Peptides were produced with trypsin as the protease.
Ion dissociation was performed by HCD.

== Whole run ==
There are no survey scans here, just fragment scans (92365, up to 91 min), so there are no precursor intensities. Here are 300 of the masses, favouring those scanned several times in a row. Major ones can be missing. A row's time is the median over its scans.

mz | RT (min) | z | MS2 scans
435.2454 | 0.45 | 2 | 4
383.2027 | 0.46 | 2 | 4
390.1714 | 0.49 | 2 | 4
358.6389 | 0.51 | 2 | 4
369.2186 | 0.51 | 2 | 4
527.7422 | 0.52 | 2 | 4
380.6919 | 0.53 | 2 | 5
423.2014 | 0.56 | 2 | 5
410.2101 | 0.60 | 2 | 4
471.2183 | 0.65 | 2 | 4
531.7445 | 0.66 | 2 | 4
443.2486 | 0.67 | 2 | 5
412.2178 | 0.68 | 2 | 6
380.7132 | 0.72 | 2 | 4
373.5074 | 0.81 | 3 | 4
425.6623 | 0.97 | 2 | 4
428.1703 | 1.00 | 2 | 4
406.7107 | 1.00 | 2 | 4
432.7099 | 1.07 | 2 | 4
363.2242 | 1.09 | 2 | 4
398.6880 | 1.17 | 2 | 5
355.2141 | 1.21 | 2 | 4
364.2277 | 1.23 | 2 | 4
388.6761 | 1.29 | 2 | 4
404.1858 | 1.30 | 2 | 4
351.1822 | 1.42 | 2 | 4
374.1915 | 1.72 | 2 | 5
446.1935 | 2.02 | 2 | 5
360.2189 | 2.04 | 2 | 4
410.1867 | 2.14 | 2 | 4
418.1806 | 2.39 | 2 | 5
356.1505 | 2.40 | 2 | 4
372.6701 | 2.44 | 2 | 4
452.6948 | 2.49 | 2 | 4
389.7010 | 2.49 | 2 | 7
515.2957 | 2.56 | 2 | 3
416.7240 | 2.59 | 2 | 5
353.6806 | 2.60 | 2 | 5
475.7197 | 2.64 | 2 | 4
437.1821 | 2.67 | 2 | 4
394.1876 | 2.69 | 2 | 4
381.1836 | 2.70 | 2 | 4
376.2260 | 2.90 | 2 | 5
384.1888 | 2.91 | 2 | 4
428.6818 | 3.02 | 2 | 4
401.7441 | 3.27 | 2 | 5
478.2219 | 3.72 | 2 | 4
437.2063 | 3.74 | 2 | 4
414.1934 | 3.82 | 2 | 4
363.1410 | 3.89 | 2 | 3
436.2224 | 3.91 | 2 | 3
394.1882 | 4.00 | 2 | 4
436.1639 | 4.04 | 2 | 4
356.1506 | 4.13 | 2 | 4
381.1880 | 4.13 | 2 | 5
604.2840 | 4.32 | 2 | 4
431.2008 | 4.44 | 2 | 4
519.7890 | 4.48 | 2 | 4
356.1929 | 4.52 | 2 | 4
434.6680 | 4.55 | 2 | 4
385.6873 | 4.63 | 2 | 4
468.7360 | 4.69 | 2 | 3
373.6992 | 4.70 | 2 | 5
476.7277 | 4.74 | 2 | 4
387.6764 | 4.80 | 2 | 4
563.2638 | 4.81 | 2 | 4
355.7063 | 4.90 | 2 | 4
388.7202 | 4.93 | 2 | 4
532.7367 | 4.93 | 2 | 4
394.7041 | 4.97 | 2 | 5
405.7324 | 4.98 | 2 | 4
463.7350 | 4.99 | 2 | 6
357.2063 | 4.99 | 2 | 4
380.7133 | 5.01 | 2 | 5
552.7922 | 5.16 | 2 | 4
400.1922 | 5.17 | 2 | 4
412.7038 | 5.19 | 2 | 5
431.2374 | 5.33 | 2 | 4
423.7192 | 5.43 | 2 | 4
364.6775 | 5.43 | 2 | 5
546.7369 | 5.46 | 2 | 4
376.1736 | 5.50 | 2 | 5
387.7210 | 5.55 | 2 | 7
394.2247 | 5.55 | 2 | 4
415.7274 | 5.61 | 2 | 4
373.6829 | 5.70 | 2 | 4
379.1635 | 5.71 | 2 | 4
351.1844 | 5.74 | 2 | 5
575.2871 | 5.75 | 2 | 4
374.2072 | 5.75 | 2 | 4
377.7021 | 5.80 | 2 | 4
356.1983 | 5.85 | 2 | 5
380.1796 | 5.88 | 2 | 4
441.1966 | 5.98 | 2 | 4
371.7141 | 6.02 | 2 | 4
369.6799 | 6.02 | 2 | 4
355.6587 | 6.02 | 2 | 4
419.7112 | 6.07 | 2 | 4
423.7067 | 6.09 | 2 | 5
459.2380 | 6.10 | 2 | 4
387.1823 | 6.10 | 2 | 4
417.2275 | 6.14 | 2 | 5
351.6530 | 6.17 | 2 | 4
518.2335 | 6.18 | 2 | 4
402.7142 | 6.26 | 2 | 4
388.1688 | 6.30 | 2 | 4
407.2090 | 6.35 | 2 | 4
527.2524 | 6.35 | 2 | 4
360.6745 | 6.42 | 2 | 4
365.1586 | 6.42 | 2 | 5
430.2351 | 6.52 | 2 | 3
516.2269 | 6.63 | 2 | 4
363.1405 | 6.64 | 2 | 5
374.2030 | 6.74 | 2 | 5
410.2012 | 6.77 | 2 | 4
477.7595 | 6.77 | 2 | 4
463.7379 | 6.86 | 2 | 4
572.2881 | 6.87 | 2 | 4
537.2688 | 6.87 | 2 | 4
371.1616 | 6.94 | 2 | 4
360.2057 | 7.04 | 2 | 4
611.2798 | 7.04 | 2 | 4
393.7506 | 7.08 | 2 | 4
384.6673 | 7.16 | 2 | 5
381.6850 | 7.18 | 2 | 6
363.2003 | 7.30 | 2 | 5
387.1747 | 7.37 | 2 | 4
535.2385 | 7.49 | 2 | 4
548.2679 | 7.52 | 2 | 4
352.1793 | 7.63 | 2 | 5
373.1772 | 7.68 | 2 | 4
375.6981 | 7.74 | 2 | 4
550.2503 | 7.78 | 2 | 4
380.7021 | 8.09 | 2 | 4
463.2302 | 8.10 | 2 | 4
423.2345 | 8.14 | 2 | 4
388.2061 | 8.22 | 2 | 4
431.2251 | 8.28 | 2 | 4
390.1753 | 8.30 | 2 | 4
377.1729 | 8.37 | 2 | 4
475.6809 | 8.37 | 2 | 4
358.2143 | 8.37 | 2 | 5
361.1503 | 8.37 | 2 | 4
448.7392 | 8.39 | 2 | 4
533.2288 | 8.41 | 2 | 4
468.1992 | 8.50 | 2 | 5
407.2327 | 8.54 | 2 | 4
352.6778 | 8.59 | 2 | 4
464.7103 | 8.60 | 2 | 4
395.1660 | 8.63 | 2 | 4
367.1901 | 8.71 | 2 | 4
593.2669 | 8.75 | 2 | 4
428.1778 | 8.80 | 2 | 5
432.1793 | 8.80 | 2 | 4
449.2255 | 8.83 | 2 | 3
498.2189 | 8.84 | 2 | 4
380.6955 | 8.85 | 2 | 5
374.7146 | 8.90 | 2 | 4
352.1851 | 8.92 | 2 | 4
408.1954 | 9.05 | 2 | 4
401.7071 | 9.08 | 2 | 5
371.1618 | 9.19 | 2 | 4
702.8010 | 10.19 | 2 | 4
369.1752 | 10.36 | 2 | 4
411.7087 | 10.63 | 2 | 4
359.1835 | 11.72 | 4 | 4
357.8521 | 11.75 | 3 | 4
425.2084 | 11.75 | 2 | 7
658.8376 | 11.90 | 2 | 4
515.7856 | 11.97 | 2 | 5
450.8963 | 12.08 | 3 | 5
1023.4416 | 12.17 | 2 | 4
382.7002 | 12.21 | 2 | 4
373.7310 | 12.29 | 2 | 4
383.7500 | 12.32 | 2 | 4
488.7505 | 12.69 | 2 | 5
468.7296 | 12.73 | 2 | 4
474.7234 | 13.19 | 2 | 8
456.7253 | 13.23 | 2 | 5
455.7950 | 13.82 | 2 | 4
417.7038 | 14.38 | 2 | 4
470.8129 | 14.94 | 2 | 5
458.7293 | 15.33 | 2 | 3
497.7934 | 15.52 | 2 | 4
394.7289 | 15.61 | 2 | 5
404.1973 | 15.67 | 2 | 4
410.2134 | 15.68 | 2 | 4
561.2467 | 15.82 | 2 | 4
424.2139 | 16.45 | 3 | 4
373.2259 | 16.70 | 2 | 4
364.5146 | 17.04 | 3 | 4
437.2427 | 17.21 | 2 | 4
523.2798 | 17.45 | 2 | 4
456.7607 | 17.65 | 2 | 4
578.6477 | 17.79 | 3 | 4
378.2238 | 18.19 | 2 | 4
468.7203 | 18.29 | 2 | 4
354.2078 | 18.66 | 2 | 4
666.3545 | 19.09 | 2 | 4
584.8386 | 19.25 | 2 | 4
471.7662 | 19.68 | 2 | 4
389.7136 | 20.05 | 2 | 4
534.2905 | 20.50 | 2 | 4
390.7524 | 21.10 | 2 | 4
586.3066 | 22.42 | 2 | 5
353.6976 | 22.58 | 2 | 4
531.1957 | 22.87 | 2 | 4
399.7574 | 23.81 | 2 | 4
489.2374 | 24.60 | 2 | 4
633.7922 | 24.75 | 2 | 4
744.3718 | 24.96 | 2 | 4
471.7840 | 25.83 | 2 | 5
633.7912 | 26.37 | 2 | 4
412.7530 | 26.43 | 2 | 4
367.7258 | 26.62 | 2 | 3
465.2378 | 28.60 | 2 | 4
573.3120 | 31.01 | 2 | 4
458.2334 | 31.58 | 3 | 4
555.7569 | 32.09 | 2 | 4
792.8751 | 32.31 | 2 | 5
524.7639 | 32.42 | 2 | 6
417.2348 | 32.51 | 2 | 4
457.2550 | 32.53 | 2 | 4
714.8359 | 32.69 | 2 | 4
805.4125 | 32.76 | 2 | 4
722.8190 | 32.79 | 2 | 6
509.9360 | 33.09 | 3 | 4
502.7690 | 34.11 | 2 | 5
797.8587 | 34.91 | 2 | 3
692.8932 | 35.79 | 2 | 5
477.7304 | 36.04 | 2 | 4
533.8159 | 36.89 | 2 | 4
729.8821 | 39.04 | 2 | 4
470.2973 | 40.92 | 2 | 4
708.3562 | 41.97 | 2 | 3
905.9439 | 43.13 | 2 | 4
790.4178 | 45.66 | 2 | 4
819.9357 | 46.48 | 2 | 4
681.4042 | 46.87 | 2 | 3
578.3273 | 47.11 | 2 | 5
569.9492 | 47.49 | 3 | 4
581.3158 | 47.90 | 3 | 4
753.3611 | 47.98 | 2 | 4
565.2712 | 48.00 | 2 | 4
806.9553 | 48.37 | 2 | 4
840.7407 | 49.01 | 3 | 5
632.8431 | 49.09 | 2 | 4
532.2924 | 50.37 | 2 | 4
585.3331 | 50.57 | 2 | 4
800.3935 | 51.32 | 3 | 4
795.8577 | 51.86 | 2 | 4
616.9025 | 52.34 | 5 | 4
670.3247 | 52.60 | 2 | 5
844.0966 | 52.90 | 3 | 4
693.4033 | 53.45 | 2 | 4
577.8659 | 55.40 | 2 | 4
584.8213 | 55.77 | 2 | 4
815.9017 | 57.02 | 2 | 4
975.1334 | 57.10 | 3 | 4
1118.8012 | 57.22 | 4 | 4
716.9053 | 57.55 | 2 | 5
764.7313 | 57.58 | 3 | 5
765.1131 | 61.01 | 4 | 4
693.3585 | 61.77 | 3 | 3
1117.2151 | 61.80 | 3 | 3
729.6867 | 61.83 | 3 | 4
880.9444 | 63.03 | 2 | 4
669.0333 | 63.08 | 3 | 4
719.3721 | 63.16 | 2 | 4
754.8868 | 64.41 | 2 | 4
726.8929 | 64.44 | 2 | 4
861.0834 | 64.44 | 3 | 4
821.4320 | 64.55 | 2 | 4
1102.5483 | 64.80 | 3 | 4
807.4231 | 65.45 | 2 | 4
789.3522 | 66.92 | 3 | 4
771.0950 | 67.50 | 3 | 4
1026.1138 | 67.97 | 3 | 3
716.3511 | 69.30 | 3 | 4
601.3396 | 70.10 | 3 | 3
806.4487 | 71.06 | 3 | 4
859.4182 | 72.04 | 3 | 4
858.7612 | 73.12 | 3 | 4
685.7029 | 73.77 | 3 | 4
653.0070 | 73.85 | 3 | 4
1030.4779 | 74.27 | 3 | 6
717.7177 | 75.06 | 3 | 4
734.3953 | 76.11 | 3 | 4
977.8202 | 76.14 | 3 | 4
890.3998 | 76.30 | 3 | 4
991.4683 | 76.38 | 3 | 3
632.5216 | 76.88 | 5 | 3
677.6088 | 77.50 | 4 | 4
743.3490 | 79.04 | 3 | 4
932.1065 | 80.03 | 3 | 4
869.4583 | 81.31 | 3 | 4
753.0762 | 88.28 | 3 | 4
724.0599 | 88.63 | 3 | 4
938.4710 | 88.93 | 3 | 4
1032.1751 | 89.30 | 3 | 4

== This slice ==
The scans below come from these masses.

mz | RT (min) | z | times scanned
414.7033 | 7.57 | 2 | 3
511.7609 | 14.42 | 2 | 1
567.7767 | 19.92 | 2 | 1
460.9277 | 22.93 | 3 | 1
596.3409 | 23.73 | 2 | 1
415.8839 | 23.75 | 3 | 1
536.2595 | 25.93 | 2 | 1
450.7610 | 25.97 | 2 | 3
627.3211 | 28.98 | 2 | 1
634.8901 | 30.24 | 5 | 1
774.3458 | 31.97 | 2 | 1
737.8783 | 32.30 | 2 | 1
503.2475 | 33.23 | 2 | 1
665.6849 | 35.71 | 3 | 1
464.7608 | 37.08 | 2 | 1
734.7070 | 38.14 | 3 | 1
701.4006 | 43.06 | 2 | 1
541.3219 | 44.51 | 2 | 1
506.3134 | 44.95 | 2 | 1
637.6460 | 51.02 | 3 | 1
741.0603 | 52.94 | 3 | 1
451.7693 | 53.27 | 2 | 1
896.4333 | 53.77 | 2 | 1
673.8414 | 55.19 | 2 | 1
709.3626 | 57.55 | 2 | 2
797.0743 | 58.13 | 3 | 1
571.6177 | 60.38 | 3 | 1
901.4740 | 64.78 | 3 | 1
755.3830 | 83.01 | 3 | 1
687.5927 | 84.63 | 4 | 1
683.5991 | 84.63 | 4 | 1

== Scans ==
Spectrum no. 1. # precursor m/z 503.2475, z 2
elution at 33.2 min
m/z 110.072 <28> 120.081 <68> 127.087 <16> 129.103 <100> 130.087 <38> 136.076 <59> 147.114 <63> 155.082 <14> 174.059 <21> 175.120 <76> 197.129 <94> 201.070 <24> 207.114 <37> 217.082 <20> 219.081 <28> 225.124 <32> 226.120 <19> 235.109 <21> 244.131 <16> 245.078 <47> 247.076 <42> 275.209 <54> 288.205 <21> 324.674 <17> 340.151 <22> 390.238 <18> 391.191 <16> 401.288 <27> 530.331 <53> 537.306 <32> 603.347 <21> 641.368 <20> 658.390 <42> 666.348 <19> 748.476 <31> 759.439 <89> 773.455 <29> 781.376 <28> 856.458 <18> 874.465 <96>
Assignment: (pyro)-QLDEFDKK (confidence 0.99)
Fragment matches: 147.11 y(1) +K; 275.21 y(2) +K; 390.24 y(3) +D; 537.31 y(4) +F; 666.35 y(5) +E; 781.38 y(6) +D; 391.19 y(6)^2; 225.12 b(2) +(pyro)-QL; 340.15 b(3) +D; 129.10 y(1)-18; 130.09 y(1)-17; 324.67 y(5)-18^2; 207.11 b(2)-18; 197.13 a(2); 120.08 imm(F)

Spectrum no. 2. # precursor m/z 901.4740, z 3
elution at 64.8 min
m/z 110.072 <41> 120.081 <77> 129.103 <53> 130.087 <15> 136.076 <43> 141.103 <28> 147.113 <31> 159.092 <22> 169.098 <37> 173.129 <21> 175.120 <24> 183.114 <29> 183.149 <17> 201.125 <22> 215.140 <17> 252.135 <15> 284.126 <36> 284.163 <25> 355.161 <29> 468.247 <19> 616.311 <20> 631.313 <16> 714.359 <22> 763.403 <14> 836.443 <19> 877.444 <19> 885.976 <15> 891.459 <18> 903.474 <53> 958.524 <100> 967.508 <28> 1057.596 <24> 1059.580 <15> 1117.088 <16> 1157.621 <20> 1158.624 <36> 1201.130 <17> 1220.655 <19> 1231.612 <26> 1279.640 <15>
Assignment: ISTPADALYVGLGSHYVPSANLDTLK (confidence 0.90)
Fragment matches: 147.11 y(1) +K; 958.52 y(9); 1057.60 y(10) +V; 1220.66 y(11) +Y; 836.44 y(16)^2; 885.98 y(17)^2 +V; 967.51 y(18)^2 +Y; 1059.58 y(20)^2 +AL; 1117.09 y(21)^2 +D; 1201.13 y(23)^2 +PA; 201.13 b(2) +IS; 129.10 y(1)-18; 130.09 y(1)-17; 714.36 y(13)-17^2; 183.11 b(2)-18; 284.16 b(3)-18; 173.13 a(2); 141.10 internal PA-28; 169.10 internal PA; 215.14 internal TL; 284.13 internal PAD; 355.16 internal PADA; 468.25 internal PADAL; 631.31 internal PADALY; 110.07 imm(H); 136.08 imm(Y)

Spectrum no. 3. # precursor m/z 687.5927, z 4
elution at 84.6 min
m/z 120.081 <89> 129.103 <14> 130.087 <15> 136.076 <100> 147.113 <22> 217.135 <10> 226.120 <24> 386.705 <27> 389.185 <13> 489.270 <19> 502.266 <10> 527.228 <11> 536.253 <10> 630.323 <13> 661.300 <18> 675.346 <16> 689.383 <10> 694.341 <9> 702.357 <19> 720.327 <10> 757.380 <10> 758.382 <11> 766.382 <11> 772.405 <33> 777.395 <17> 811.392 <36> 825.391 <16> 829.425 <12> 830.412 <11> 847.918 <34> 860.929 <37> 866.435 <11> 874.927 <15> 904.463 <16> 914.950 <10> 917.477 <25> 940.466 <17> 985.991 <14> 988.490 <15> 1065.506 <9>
Assignment: no peptide assigned

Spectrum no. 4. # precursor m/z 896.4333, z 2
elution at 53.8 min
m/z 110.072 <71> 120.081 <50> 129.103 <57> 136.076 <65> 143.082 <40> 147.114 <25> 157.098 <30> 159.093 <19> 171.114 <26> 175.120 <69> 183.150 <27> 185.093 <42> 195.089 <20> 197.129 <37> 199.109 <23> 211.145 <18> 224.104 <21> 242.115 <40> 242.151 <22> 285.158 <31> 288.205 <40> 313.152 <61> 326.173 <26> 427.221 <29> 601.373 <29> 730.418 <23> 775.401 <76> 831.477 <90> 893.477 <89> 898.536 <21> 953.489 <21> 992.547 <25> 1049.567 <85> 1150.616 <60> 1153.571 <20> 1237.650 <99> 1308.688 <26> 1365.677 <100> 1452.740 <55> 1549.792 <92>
Assignment: TPLDPDAEGFIYSNPR (confidence 0.90)
Fragment matches: 175.12 y(1) +R; 953.49 y(8); 1153.57 y(10) +AE; 199.11 b(2) +TP; 427.22 b(4) +LD; 171.11 a(2); 120.08 imm(F); 136.08 imm(Y)
Likely interfering peptide: AAVPSGASTGVYEALELR, 2+, precursor 895.97. Ions: 143.08 b(2); 242.15 b(3); 288.21 y(2); 601.37 y(5); 730.42 y(6); 893.48 y(7); 992.55 y(8); 1049.57 y(9); 1150.62 y(10); 1237.65 y(11); 1308.69 y(12); 1452.74 y(14); 1549.79 y(15)

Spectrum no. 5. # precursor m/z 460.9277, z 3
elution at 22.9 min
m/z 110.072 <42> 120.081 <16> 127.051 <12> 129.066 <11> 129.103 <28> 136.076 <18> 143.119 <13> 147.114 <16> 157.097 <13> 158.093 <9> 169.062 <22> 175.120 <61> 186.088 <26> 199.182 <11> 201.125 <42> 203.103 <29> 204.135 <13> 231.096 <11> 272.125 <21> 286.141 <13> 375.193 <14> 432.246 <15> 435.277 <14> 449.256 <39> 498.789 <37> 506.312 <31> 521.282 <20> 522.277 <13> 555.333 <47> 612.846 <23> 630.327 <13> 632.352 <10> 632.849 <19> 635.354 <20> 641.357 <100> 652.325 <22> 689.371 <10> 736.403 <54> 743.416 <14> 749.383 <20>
Assignment: VGDIVHTLTNRR (confidence 0.99)
Fragment matches: 175.12 y(1) +R; 449.26 y(7)^2; 498.79 y(8)^2 +V; 555.33 y(9)^2 +I; 612.85 y(10)^2 +D; 641.36 y(11)^2 +G; 157.10 b(2) +VG; 272.13 b(3) +D; 158.09 y(1)-17; 743.42 y(6)-17; 632.35 y(11)-18^2; 632.85 y(11)-17^2; 129.10 a(2); 286.14 internal GDI; 110.07 imm(H)

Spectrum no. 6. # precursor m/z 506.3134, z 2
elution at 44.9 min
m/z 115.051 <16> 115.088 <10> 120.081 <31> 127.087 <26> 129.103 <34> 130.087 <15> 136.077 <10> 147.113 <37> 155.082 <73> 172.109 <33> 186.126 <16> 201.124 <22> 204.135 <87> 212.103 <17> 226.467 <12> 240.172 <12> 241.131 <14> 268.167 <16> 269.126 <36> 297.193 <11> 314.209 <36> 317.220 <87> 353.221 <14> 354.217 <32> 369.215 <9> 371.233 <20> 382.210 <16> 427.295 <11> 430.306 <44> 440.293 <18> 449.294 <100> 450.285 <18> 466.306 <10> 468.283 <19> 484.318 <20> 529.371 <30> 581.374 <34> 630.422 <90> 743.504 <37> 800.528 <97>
Assignment: PNGLSLLLGK (confidence 0.95)
Fragment matches: 147.11 y(1) +K; 204.14 y(2) +G; 317.22 y(3) +L; 430.31 y(4) +L; 630.42 y(6) +SL; 743.50 y(7) +L; 800.53 y(8) +G; 212.10 b(2) +PN; 269.13 b(3) +G; 382.21 b(4) +L; 129.10 y(1)-18; 130.09 y(1)-17; 186.13 y(2)-18; 241.13 a(3); 354.22 a(4); 201.12 internal LS; 314.21 internal LSL; 371.23 internal GLSL; 427.30 internal LSLL

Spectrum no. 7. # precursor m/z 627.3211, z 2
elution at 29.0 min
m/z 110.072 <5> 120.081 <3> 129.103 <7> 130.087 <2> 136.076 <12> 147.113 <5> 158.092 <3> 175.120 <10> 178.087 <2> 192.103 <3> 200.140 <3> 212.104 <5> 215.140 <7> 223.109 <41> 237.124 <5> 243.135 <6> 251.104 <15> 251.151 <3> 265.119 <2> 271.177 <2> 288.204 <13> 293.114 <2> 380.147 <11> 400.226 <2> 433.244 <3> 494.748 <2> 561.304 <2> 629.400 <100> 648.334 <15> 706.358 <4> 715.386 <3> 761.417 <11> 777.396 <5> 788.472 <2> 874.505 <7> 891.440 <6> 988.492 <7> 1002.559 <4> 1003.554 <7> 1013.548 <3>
Assignment: SYELLSQNATK (confidence 0.99)
Fragment matches: 147.11 y(1) +K; 433.24 y(4) +NAT; 561.30 y(5) +Q; 648.33 y(6) +S; 761.42 y(7) +L; 874.51 y(8) +L; 1003.55 y(9) +E; 251.10 b(2) +SY; 380.15 b(3) +E; 129.10 y(1)-18; 130.09 y(1)-17; 223.11 a(2); 136.08 imm(Y)

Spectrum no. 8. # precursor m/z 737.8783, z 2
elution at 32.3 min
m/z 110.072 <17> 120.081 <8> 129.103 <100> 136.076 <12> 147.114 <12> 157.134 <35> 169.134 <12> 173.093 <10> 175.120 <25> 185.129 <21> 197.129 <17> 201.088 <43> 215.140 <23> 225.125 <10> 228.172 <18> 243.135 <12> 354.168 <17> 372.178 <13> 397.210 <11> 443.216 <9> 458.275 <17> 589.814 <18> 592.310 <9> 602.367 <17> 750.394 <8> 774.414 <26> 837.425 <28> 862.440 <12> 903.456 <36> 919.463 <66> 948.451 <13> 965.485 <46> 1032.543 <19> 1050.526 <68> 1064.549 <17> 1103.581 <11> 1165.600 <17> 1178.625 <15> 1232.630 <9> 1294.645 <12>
Assignment: EIEAIGGNVTASASR (confidence 0.99)
Fragment matches: 175.12 y(1) +R; 592.31 y(6); 862.44 y(9) +GNV; 919.46 y(10) +G; 1032.54 y(11) +I; 1103.58 y(12) +A; 1232.63 y(13) +E; 243.14 b(2) +EI; 372.18 b(3) +E; 443.22 b(4) +A; 225.13 b(2)-18; 354.17 b(3)-18; 215.14 a(2)

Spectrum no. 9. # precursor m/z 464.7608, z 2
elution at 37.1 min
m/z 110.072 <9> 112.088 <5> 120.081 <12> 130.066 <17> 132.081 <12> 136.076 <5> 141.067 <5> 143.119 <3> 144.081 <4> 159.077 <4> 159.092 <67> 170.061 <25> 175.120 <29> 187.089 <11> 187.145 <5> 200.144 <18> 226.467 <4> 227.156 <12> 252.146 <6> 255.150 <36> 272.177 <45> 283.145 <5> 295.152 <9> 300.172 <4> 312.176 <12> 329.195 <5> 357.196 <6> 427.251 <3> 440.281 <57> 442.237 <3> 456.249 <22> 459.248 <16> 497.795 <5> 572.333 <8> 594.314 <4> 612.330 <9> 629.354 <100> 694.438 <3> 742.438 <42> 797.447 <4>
Assignment: WLGLFHR (confidence 0.99)
Fragment matches: 175.12 y(1) +R; 312.18 y(2) +H; 459.25 y(3) +F; 572.33 y(4) +L; 629.35 y(5) +G; 742.44 y(6) +L; 300.17 b(2) +WL; 357.20 b(3) +G; 295.15 y(2)-17; 612.33 y(5)-17; 272.18 a(2); 329.20 a(3); 456.25 prec-17^2; 110.07 imm(H); 112.09 imm(R-17); 120.08 imm(F); 159.09 imm(W)

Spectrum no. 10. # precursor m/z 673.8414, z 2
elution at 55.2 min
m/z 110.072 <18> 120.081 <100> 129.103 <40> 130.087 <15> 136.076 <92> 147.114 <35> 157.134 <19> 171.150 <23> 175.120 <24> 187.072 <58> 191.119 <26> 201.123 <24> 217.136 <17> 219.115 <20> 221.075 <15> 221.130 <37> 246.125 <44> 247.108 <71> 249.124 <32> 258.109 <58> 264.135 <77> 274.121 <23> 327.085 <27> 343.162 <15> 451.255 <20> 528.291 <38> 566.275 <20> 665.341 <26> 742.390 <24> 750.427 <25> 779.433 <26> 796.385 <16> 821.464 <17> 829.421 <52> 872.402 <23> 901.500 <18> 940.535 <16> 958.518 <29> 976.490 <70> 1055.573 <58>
Assignment: GEAIFSGYVFTR (confidence 0.99)
Fragment matches: 175.12 y(1) +R; 742.39 y(6); 829.42 y(7) +S; 976.49 y(8) +F; 187.07 b(2) +GE; 258.11 b(3) +A; 120.08 imm(F); 136.08 imm(Y)

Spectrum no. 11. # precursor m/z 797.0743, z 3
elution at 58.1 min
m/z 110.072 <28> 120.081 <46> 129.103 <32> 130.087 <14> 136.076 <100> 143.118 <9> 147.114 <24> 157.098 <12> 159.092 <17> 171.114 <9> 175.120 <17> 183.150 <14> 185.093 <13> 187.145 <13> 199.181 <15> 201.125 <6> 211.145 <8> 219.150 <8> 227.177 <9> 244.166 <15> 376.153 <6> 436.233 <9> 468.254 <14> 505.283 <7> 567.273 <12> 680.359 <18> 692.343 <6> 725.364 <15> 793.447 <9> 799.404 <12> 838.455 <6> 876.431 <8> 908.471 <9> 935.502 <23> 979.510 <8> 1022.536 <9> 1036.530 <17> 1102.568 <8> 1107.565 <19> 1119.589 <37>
Assignment: AVHQMIIDAGAYPSPLGYGGFPK (confidence 0.99)
Fragment matches: 147.11 y(1) +K; 244.17 y(2) +P; 505.28 y(5) +GGF; 725.36 y(7) +GY; 838.46 y(8) +L; 935.50 y(9) +P; 468.25 y(9)^2; 1022.54 y(10) +S; 1119.59 y(11) +P; 171.11 b(2) +AV; 436.23 b(4) +HQ; 567.27 b(5) +M; 680.36 b(6) +I; 793.45 b(7) +I; 908.47 b(8) +D; 979.51 b(9) +A; 1036.53 b(10) +G; 1107.57 b(11) +A; 129.10 y(1)-18; 130.09 y(1)-17; 1102.57 y(11)-17; 143.12 a(2); 157.10 internal PS-28; 183.15 internal PL-28; 185.09 internal PS; 199.18 internal II-28; 211.15 internal PL; 227.18 internal II; 110.07 imm(H); 120.08 imm(F); 136.08 imm(Y)

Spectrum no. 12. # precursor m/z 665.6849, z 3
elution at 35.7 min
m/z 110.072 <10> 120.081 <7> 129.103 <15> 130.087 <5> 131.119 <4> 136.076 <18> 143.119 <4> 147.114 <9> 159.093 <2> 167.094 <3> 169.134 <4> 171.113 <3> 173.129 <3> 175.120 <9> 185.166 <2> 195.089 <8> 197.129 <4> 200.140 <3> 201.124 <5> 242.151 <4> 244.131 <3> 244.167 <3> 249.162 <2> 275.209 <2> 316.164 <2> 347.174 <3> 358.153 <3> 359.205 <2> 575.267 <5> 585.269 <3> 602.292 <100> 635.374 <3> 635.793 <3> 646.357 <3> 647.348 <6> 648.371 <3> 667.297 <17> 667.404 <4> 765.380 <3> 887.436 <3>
Assignment: LQPVTLGKDDENNPDLVK (confidence 0.60)
Fragment matches: 147.11 y(1) +K; 242.15 b(2) +LQ; 129.10 y(1)-18; 130.09 y(1)-17; 635.37 b(6)-17

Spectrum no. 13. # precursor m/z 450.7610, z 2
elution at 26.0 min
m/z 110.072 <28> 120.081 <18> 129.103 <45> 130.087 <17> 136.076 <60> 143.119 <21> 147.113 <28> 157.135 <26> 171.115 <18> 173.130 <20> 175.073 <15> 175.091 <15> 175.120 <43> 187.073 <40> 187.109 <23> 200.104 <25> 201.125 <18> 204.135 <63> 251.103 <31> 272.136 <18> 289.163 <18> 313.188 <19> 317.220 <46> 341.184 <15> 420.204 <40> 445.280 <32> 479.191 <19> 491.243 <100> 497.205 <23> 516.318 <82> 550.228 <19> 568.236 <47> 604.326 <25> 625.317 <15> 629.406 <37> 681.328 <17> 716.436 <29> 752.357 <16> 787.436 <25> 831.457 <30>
Assignment: LGGVEGLAGK (confidence 0.98)
Fragment matches: 147.11 y(1) +K; 204.14 y(2) +G; 445.28 y(5) +GLA; 787.44 y(9); 171.12 b(2) +LG; 129.10 y(1)-18; 130.09 y(1)-17; 187.11 y(2)-17; 143.12 a(2)

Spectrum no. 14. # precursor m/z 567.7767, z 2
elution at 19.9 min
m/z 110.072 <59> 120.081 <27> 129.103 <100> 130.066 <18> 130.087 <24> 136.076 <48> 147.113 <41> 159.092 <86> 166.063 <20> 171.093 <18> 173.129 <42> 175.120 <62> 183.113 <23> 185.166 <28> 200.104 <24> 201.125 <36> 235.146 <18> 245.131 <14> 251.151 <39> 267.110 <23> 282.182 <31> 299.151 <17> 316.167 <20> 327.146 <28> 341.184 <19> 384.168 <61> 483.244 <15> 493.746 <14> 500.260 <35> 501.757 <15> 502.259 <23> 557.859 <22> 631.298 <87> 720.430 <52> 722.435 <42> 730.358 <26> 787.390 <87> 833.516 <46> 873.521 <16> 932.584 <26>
Assignment: AQAMEAISEGK (confidence 0.60)
Fragment matches: 147.11 y(1) +K; 200.10 b(2) +AQ; 129.10 y(1)-18; 130.09 y(1)-17; 384.17 b(4)-18

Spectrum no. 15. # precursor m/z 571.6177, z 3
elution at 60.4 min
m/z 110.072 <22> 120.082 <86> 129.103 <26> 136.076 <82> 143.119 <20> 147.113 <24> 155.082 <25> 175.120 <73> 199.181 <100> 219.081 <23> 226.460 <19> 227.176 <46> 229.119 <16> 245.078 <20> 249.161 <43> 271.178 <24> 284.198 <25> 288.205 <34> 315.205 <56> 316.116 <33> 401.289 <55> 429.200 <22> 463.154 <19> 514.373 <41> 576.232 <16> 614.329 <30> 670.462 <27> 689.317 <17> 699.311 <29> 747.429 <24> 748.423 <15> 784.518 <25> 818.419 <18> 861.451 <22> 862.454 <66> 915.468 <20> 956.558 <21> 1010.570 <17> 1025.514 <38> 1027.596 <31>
Assignment: HDIFADVPGFPDNIR (confidence 0.90)
Fragment matches: 175.12 y(1) +R; 288.21 y(2) +I; 614.33 y(5) +PDN; 818.42 y(7) +GF; 915.47 y(8) +P; 699.31 b(6); 271.18 y(2)-17; 110.07 imm(H); 120.08 imm(F)

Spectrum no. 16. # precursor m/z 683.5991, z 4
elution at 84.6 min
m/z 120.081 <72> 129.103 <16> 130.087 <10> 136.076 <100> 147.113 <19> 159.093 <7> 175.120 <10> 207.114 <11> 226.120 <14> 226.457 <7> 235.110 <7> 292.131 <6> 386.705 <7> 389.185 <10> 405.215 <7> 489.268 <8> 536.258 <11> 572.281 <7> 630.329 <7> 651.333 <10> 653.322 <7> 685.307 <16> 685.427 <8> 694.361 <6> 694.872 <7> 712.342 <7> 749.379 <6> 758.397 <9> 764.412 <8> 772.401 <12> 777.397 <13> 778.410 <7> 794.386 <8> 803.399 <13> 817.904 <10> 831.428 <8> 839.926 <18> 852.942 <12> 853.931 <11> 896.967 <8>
Assignment: unknown

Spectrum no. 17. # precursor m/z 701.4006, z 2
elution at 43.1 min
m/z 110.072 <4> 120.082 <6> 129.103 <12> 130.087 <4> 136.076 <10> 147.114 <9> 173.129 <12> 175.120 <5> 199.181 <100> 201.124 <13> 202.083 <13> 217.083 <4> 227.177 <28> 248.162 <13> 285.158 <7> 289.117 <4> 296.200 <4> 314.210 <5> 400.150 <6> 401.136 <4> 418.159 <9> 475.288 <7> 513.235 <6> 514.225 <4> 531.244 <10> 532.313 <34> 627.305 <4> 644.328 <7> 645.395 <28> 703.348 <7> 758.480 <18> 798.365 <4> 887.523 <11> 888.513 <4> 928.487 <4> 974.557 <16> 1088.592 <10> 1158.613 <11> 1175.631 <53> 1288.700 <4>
Assignment: IISNSEIIGNITK (confidence 0.99)
Fragment matches: 147.11 y(1) +K; 248.16 y(2) +T; 475.29 y(4) +NI; 532.31 y(5) +G; 645.40 y(6) +I; 758.48 y(7) +I; 887.52 y(8) +E; 974.56 y(9) +S; 1088.59 y(10) +N; 1175.63 y(11) +S; 227.18 b(2) +II; 314.21 b(3) +S; 644.33 b(6) +NSE; 129.10 y(1)-18; 130.09 y(1)-17; 1158.61 y(11)-17; 296.20 b(3)-18; 627.31 b(6)-17; 199.18 a(2); 173.13 internal IS-28; 201.12 internal IS; 202.08 internal SN; 217.08 internal SE; 285.16 internal IGN; 289.12 internal SNS; 418.16 internal SNSE

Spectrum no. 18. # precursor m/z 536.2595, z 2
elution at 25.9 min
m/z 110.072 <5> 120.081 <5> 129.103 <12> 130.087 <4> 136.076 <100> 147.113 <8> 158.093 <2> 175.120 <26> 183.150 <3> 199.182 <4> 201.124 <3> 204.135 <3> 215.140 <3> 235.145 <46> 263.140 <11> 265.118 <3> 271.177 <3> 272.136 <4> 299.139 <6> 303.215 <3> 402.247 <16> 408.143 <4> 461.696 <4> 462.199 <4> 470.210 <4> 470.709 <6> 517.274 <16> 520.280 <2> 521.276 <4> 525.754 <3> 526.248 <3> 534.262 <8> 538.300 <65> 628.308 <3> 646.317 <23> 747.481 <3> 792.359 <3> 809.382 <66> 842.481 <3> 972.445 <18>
Assignment: VYYEDLNR (confidence 0.99)
Fragment matches: 175.12 y(1) +R; 402.25 y(3) +LN; 517.27 y(4) +D; 646.32 y(5) +E; 809.38 y(6) +Y; 972.45 y(7) +Y; 263.14 b(2) +VY; 158.09 y(1)-17; 272.14 y(2)-17; 628.31 y(5)-18; 792.36 y(6)-17; 235.15 a(2); 408.14 internal YED; 136.08 imm(Y)

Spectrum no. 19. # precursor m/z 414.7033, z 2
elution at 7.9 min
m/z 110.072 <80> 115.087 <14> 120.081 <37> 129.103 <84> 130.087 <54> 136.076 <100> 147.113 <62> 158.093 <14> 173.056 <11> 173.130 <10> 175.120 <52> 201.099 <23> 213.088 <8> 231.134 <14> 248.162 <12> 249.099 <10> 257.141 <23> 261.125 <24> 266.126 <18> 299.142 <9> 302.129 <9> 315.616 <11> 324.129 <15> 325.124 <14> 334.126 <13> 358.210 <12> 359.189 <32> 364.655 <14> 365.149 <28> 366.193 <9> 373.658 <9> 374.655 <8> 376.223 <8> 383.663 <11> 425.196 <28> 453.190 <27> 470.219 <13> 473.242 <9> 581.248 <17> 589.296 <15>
Assignment: (pyro)-QGFHQTK (confidence 0.99)
Fragment matches: 147.11 y(1) +K; 248.16 y(2) +T; 376.22 y(3) +Q; 257.14 y(4)^2 +H; 359.19 y(6)^2 +GF; 453.19 b(4); 581.25 b(5) +Q; 129.10 y(1)-18; 130.09 y(1)-17; 231.13 y(2)-17; 358.21 y(3)-18; 425.20 a(4); 470.22 internal GFHQ; 110.07 imm(H); 120.08 imm(F)

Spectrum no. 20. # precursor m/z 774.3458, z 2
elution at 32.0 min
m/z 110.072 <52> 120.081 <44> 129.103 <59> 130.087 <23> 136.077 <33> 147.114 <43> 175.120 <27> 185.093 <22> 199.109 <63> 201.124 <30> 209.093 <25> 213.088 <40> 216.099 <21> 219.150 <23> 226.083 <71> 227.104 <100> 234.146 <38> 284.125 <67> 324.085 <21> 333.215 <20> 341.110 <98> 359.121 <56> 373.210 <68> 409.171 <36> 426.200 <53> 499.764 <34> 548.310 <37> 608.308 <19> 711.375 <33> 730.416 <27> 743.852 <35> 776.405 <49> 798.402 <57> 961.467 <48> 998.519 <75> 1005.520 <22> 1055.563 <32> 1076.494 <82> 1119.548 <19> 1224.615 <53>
Assignment: ENDIDYSYSQVSK (confidence 0.99)
Fragment matches: 147.11 y(1) +K; 234.15 y(2) +S; 333.22 y(3) +V; 548.31 y(5) +SQ; 711.38 y(6) +Y; 798.40 y(7) +S; 961.47 y(8) +Y; 1076.49 y(9) +D; 359.12 b(3) +END; 129.10 y(1)-18; 130.09 y(1)-17; 226.08 b(2)-18; 341.11 b(3)-18; 216.10 a(2); 136.08 imm(Y)

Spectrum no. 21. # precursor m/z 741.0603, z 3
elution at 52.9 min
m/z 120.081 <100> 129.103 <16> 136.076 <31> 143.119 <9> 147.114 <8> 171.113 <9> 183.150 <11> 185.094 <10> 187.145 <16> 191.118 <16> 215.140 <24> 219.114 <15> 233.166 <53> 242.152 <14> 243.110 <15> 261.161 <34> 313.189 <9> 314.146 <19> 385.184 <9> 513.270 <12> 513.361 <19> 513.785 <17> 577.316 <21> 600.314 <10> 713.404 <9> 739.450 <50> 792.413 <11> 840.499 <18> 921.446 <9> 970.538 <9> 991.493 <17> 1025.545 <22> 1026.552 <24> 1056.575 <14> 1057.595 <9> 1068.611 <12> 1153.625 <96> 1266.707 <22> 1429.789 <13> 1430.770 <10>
Assignment: IFFANQAYLPSETPEPLRK (confidence 0.90)
Fragment matches: 147.11 y(1) +K; 739.45 y(6); 840.50 y(7) +T; 1056.58 y(9) +SE; 1153.63 y(10) +P; 577.32 y(10)^2; 1266.71 y(11) +L; 1429.79 y(12) +Y; 261.16 b(2) +IF; 792.41 b(7); 129.10 y(1)-18; 313.19 y(5)-17^2; 233.17 a(2); 185.09 internal PS; 191.12 internal FA-28; 219.11 internal FA; 243.11 internal NQ; 314.15 internal ANQ; 385.18 internal ANQA; 120.08 imm(F); 136.08 imm(Y)

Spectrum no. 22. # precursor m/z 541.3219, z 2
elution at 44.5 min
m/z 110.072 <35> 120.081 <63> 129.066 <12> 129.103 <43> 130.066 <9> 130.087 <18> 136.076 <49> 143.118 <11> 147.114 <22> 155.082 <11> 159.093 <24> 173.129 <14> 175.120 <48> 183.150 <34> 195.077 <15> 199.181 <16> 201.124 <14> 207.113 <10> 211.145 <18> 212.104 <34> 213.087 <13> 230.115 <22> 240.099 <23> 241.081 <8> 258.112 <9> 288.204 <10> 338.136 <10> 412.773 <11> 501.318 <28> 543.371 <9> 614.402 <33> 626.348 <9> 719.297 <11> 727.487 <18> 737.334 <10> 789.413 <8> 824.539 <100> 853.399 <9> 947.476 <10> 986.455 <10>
Assignment: QEPLINVLR (confidence 0.99)
Fragment matches: 175.12 y(1) +R; 288.20 y(2) +L; 501.32 y(4) +NV; 614.40 y(5) +I; 727.49 y(6) +L; 824.54 y(7) +P; 412.77 y(7)^2; 258.11 b(2) +QE; 240.10 b(2)-18; 241.08 b(2)-17; 338.14 b(3)-17; 230.12 a(2)

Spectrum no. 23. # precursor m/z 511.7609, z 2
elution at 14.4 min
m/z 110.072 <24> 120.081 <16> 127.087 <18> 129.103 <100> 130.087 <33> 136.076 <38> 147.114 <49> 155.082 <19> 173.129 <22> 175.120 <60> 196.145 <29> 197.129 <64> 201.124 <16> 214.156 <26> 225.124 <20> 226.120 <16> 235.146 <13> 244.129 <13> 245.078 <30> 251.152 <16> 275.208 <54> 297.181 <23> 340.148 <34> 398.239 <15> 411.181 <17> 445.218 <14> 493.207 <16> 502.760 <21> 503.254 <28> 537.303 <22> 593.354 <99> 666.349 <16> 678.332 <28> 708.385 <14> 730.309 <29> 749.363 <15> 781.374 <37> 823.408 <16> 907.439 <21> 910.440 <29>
Relative to scan 1, the neutral mass is about 17.03 Da heavier. Recurring here: scan 1's y(1), y(2), y(4), y(5) and y(6).
Assignment: QLDEFDKK (confidence 0.99)
Fragment matches: 147.11 y(1) +K; 275.21 y(2) +K; 537.30 y(4) +FD; 666.35 y(5) +E; 781.37 y(6) +D; 129.10 y(1)-18; 130.09 y(1)-17; 225.12 b(2)-17; 340.15 b(3)-17; 730.31 b(6)-18; 214.16 a(2); 502.76 prec-18^2; 503.25 prec-17^2; 120.08 imm(F)

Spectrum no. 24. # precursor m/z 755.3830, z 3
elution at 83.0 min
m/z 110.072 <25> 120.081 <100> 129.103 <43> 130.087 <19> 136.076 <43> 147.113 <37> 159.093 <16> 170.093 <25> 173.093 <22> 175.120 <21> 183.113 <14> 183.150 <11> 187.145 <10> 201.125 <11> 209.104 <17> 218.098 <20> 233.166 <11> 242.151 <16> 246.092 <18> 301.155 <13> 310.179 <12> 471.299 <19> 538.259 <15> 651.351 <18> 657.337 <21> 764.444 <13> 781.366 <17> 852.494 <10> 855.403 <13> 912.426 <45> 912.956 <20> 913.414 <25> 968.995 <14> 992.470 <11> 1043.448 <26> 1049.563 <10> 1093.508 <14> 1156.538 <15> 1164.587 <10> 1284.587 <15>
Assignment: NPFGQIPAFQDGDLLLFESR (confidence 0.90)
Fragment matches: 175.12 y(1) +R; 538.26 y(4) +FES; 651.35 y(5) +L; 764.44 y(6) +L; 1049.56 y(9) +GDL; 1164.59 y(10) +D; 657.34 b(6); 120.08 imm(F)

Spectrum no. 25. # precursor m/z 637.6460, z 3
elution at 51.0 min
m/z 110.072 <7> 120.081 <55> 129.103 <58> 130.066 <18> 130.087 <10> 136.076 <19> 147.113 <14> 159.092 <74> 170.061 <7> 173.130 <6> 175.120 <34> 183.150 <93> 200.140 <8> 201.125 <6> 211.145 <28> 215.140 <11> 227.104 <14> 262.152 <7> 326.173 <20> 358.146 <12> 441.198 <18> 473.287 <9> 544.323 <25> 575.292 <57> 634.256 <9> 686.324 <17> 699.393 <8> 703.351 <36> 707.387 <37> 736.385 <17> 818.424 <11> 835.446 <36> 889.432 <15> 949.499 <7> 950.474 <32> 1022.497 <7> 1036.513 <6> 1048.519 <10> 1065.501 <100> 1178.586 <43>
Assignment: LKPEMFEFWQGQQSR (confidence 0.90)
Fragment matches: 175.12 y(1) +R; 262.15 y(2) +S; 575.29 y(5) +GQQ; 703.35 y(6) +Q; 889.43 y(7) +W; 1022.50 b(8); 686.32 y(6)-17; 358.15 internal PEM; 634.26 internal PEMFE; 120.08 imm(F); 159.09 imm(W)

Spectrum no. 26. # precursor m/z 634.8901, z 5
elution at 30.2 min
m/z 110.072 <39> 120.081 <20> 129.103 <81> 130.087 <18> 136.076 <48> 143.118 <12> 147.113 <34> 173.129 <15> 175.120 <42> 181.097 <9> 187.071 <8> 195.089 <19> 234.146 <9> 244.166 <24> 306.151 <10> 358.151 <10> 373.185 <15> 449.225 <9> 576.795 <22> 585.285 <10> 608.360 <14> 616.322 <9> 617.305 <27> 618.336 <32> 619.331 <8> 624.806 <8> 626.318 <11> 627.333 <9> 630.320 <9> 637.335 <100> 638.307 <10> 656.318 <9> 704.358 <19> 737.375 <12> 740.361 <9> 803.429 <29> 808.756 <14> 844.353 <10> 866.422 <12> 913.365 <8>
Assignment: YPAPNDGESLDAGTETHANLNHEVYYHR (confidence 0.60)
Fragment matches: 175.12 y(1) +R; 638.31 y(4) +YYH; 737.38 y(5) +V; 866.42 y(6) +E; 373.19 y(8)^3 +NH; 844.35 b(8); 913.37 b(9)-18; 110.07 imm(H); 136.08 imm(Y)

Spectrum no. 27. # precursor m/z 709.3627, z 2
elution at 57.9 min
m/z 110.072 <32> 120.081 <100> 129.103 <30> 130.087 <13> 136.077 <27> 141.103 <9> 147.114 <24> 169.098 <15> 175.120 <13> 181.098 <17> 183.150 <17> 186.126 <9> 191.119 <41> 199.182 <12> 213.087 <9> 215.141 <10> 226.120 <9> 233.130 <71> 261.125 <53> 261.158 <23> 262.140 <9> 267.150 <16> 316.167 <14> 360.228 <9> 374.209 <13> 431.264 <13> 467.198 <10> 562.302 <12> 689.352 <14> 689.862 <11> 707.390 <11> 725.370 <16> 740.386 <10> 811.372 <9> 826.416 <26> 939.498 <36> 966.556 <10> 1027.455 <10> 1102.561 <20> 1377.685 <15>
Assignment: AFPYLTYMAVNK (confidence 0.95)
Fragment matches: 147.11 y(1) +K; 261.16 y(2) +N; 360.23 y(3) +V; 431.26 y(4) +A; 562.30 y(5) +M; 725.37 y(6) +Y; 826.42 y(7) +T; 939.50 y(8) +L; 1102.56 y(9) +Y; 316.17 b(3) +AFP; 129.10 y(1)-18; 130.09 y(1)-17; 191.12 a(2); 215.14 internal LT; 233.13 internal PY-28; 261.13 internal PY; 374.21 internal PYL; 467.20 internal TYMA; 120.08 imm(F); 136.08 imm(Y)

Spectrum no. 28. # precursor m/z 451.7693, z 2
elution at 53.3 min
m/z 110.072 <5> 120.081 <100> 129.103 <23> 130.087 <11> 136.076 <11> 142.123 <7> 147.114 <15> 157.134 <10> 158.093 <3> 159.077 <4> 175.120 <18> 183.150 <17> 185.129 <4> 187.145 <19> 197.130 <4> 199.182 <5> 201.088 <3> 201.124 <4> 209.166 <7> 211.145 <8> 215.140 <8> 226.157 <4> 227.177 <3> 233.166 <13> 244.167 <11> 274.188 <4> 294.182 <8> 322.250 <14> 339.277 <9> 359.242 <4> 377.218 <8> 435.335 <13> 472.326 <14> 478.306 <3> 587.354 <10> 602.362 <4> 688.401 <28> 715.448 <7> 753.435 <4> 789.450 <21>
Assignment: LTSEIAIR (confidence 0.85)
Fragment matches: 175.12 y(1) +R; 359.24 y(3) +AI; 472.33 y(4) +I; 688.40 y(6) +SE; 789.45 y(7) +T; 215.14 b(2) +LT; 158.09 y(1)-17; 197.13 b(2)-18; 187.15 a(2)

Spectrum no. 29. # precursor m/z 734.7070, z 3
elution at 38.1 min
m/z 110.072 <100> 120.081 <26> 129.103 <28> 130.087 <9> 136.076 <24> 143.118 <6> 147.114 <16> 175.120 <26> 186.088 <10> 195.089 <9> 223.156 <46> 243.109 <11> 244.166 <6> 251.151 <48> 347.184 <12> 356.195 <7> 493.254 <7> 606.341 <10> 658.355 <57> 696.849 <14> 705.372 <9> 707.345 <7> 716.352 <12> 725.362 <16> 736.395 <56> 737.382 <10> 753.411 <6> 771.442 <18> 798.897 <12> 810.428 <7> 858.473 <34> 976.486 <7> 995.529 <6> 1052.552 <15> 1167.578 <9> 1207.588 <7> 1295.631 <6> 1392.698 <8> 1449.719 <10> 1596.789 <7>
Assignment: HLNAGIFGPGADGHSLPAEVSR (confidence 0.99)
Fragment matches: 175.12 y(1) +R; 658.36 y(6); 771.44 y(7) +L; 858.47 y(8) +S; 995.53 y(9) +H; 1052.55 y(10) +G; 1167.58 y(11) +D; 1295.63 y(13) +GA; 1392.70 y(14) +P; 696.85 y(14)^2; 1449.72 y(15) +G; 725.36 y(15)^2; 1596.79 y(16) +F; 798.90 y(16)^2; 976.49 y(20)^2; 251.15 b(2) +HL; 493.25 b(5) +NAG; 606.34 b(6) +I; 753.41 b(7) +F; 810.43 b(8) +G; 1207.59 b(13); 716.35 b(15)^2 +HS; 347.18 b(3)-18; 707.35 b(15)-18^2; 223.16 a(2); 186.09 internal NA; 195.09 internal GH; 243.11 internal NAG; 356.20 internal LNAG; 110.07 imm(H); 120.08 imm(F)

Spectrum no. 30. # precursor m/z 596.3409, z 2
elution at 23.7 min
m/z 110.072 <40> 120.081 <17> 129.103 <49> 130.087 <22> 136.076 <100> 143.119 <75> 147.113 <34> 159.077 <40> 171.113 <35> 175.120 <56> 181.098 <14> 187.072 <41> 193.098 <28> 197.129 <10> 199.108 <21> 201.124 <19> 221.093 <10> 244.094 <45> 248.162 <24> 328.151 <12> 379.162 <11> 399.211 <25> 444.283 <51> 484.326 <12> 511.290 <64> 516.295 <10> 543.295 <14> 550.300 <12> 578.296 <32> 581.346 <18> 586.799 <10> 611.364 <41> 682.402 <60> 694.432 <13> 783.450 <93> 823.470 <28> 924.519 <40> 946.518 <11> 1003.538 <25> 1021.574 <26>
Assignment: GIPTELHPVTK (confidence 0.99)
Fragment matches: 147.11 y(1) +K; 248.16 y(2) +T; 444.28 y(4) +PV; 581.35 y(5) +H; 694.43 y(6) +L; 823.47 y(7) +E; 924.52 y(8) +T; 1021.57 y(9) +P; 511.29 y(9)^2; 171.11 b(2) +GI; 129.10 y(1)-18; 130.09 y(1)-17; 143.12 a(2); 328.15 internal PTE; 578.30 internal PTELH; 110.07 imm(H)

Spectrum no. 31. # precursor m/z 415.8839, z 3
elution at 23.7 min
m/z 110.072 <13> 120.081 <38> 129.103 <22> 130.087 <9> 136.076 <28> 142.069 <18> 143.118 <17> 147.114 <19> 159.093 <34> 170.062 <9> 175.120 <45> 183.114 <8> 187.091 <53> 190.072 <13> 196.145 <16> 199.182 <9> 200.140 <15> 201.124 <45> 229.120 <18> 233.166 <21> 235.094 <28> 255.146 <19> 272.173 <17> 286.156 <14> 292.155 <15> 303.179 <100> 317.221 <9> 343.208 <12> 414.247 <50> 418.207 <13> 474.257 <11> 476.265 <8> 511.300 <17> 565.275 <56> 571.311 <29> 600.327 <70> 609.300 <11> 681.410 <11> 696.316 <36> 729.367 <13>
Assignment: unknown

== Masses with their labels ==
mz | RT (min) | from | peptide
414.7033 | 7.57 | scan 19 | (pyro)-QGFHQTK
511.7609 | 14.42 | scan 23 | QLDEFDKK
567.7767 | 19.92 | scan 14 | AQAMEAISEGK (uncertain)
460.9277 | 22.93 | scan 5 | VGDIVHTLTNRR
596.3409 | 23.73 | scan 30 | GIPTELHPVTK
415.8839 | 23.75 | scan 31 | unknown
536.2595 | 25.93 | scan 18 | VYYEDLNR
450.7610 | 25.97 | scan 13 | LGGVEGLAGK
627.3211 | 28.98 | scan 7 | SYELLSQNATK
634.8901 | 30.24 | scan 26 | YPAPNDGESLDAGTETHANLNHEVYYHR (uncertain)
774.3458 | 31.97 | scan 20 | ENDIDYSYSQVSK
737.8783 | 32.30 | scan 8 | EIEAIGGNVTASASR
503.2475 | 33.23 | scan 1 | (pyro)-QLDEFDKK
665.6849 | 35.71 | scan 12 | LQPVTLGKDDENNPDLVK (uncertain)
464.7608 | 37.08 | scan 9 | WLGLFHR
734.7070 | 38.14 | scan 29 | HLNAGIFGPGADGHSLPAEVSR
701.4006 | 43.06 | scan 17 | IISNSEIIGNITK
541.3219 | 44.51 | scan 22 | QEPLINVLR
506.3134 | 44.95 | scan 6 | PNGLSLLLGK
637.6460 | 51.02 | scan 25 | LKPEMFEFWQGQQSR
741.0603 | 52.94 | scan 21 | IFFANQAYLPSETPEPLRK
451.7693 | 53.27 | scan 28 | LTSEIAIR
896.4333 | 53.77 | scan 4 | TPLDPDAEGFIYSNPR
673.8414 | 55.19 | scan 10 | GEAIFSGYVFTR
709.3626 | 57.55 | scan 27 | AFPYLTYMAVNK
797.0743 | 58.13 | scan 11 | AVHQMIIDAGAYPSPLGYGGFPK
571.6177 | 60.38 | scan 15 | HDIFADVPGFPDNIR
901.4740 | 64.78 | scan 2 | ISTPADALYVGLGSHYVPSANLDTLK
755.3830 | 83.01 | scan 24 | NPFGQIPAFQDGDLLLFESR
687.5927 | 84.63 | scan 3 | unknown
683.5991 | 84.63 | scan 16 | unknown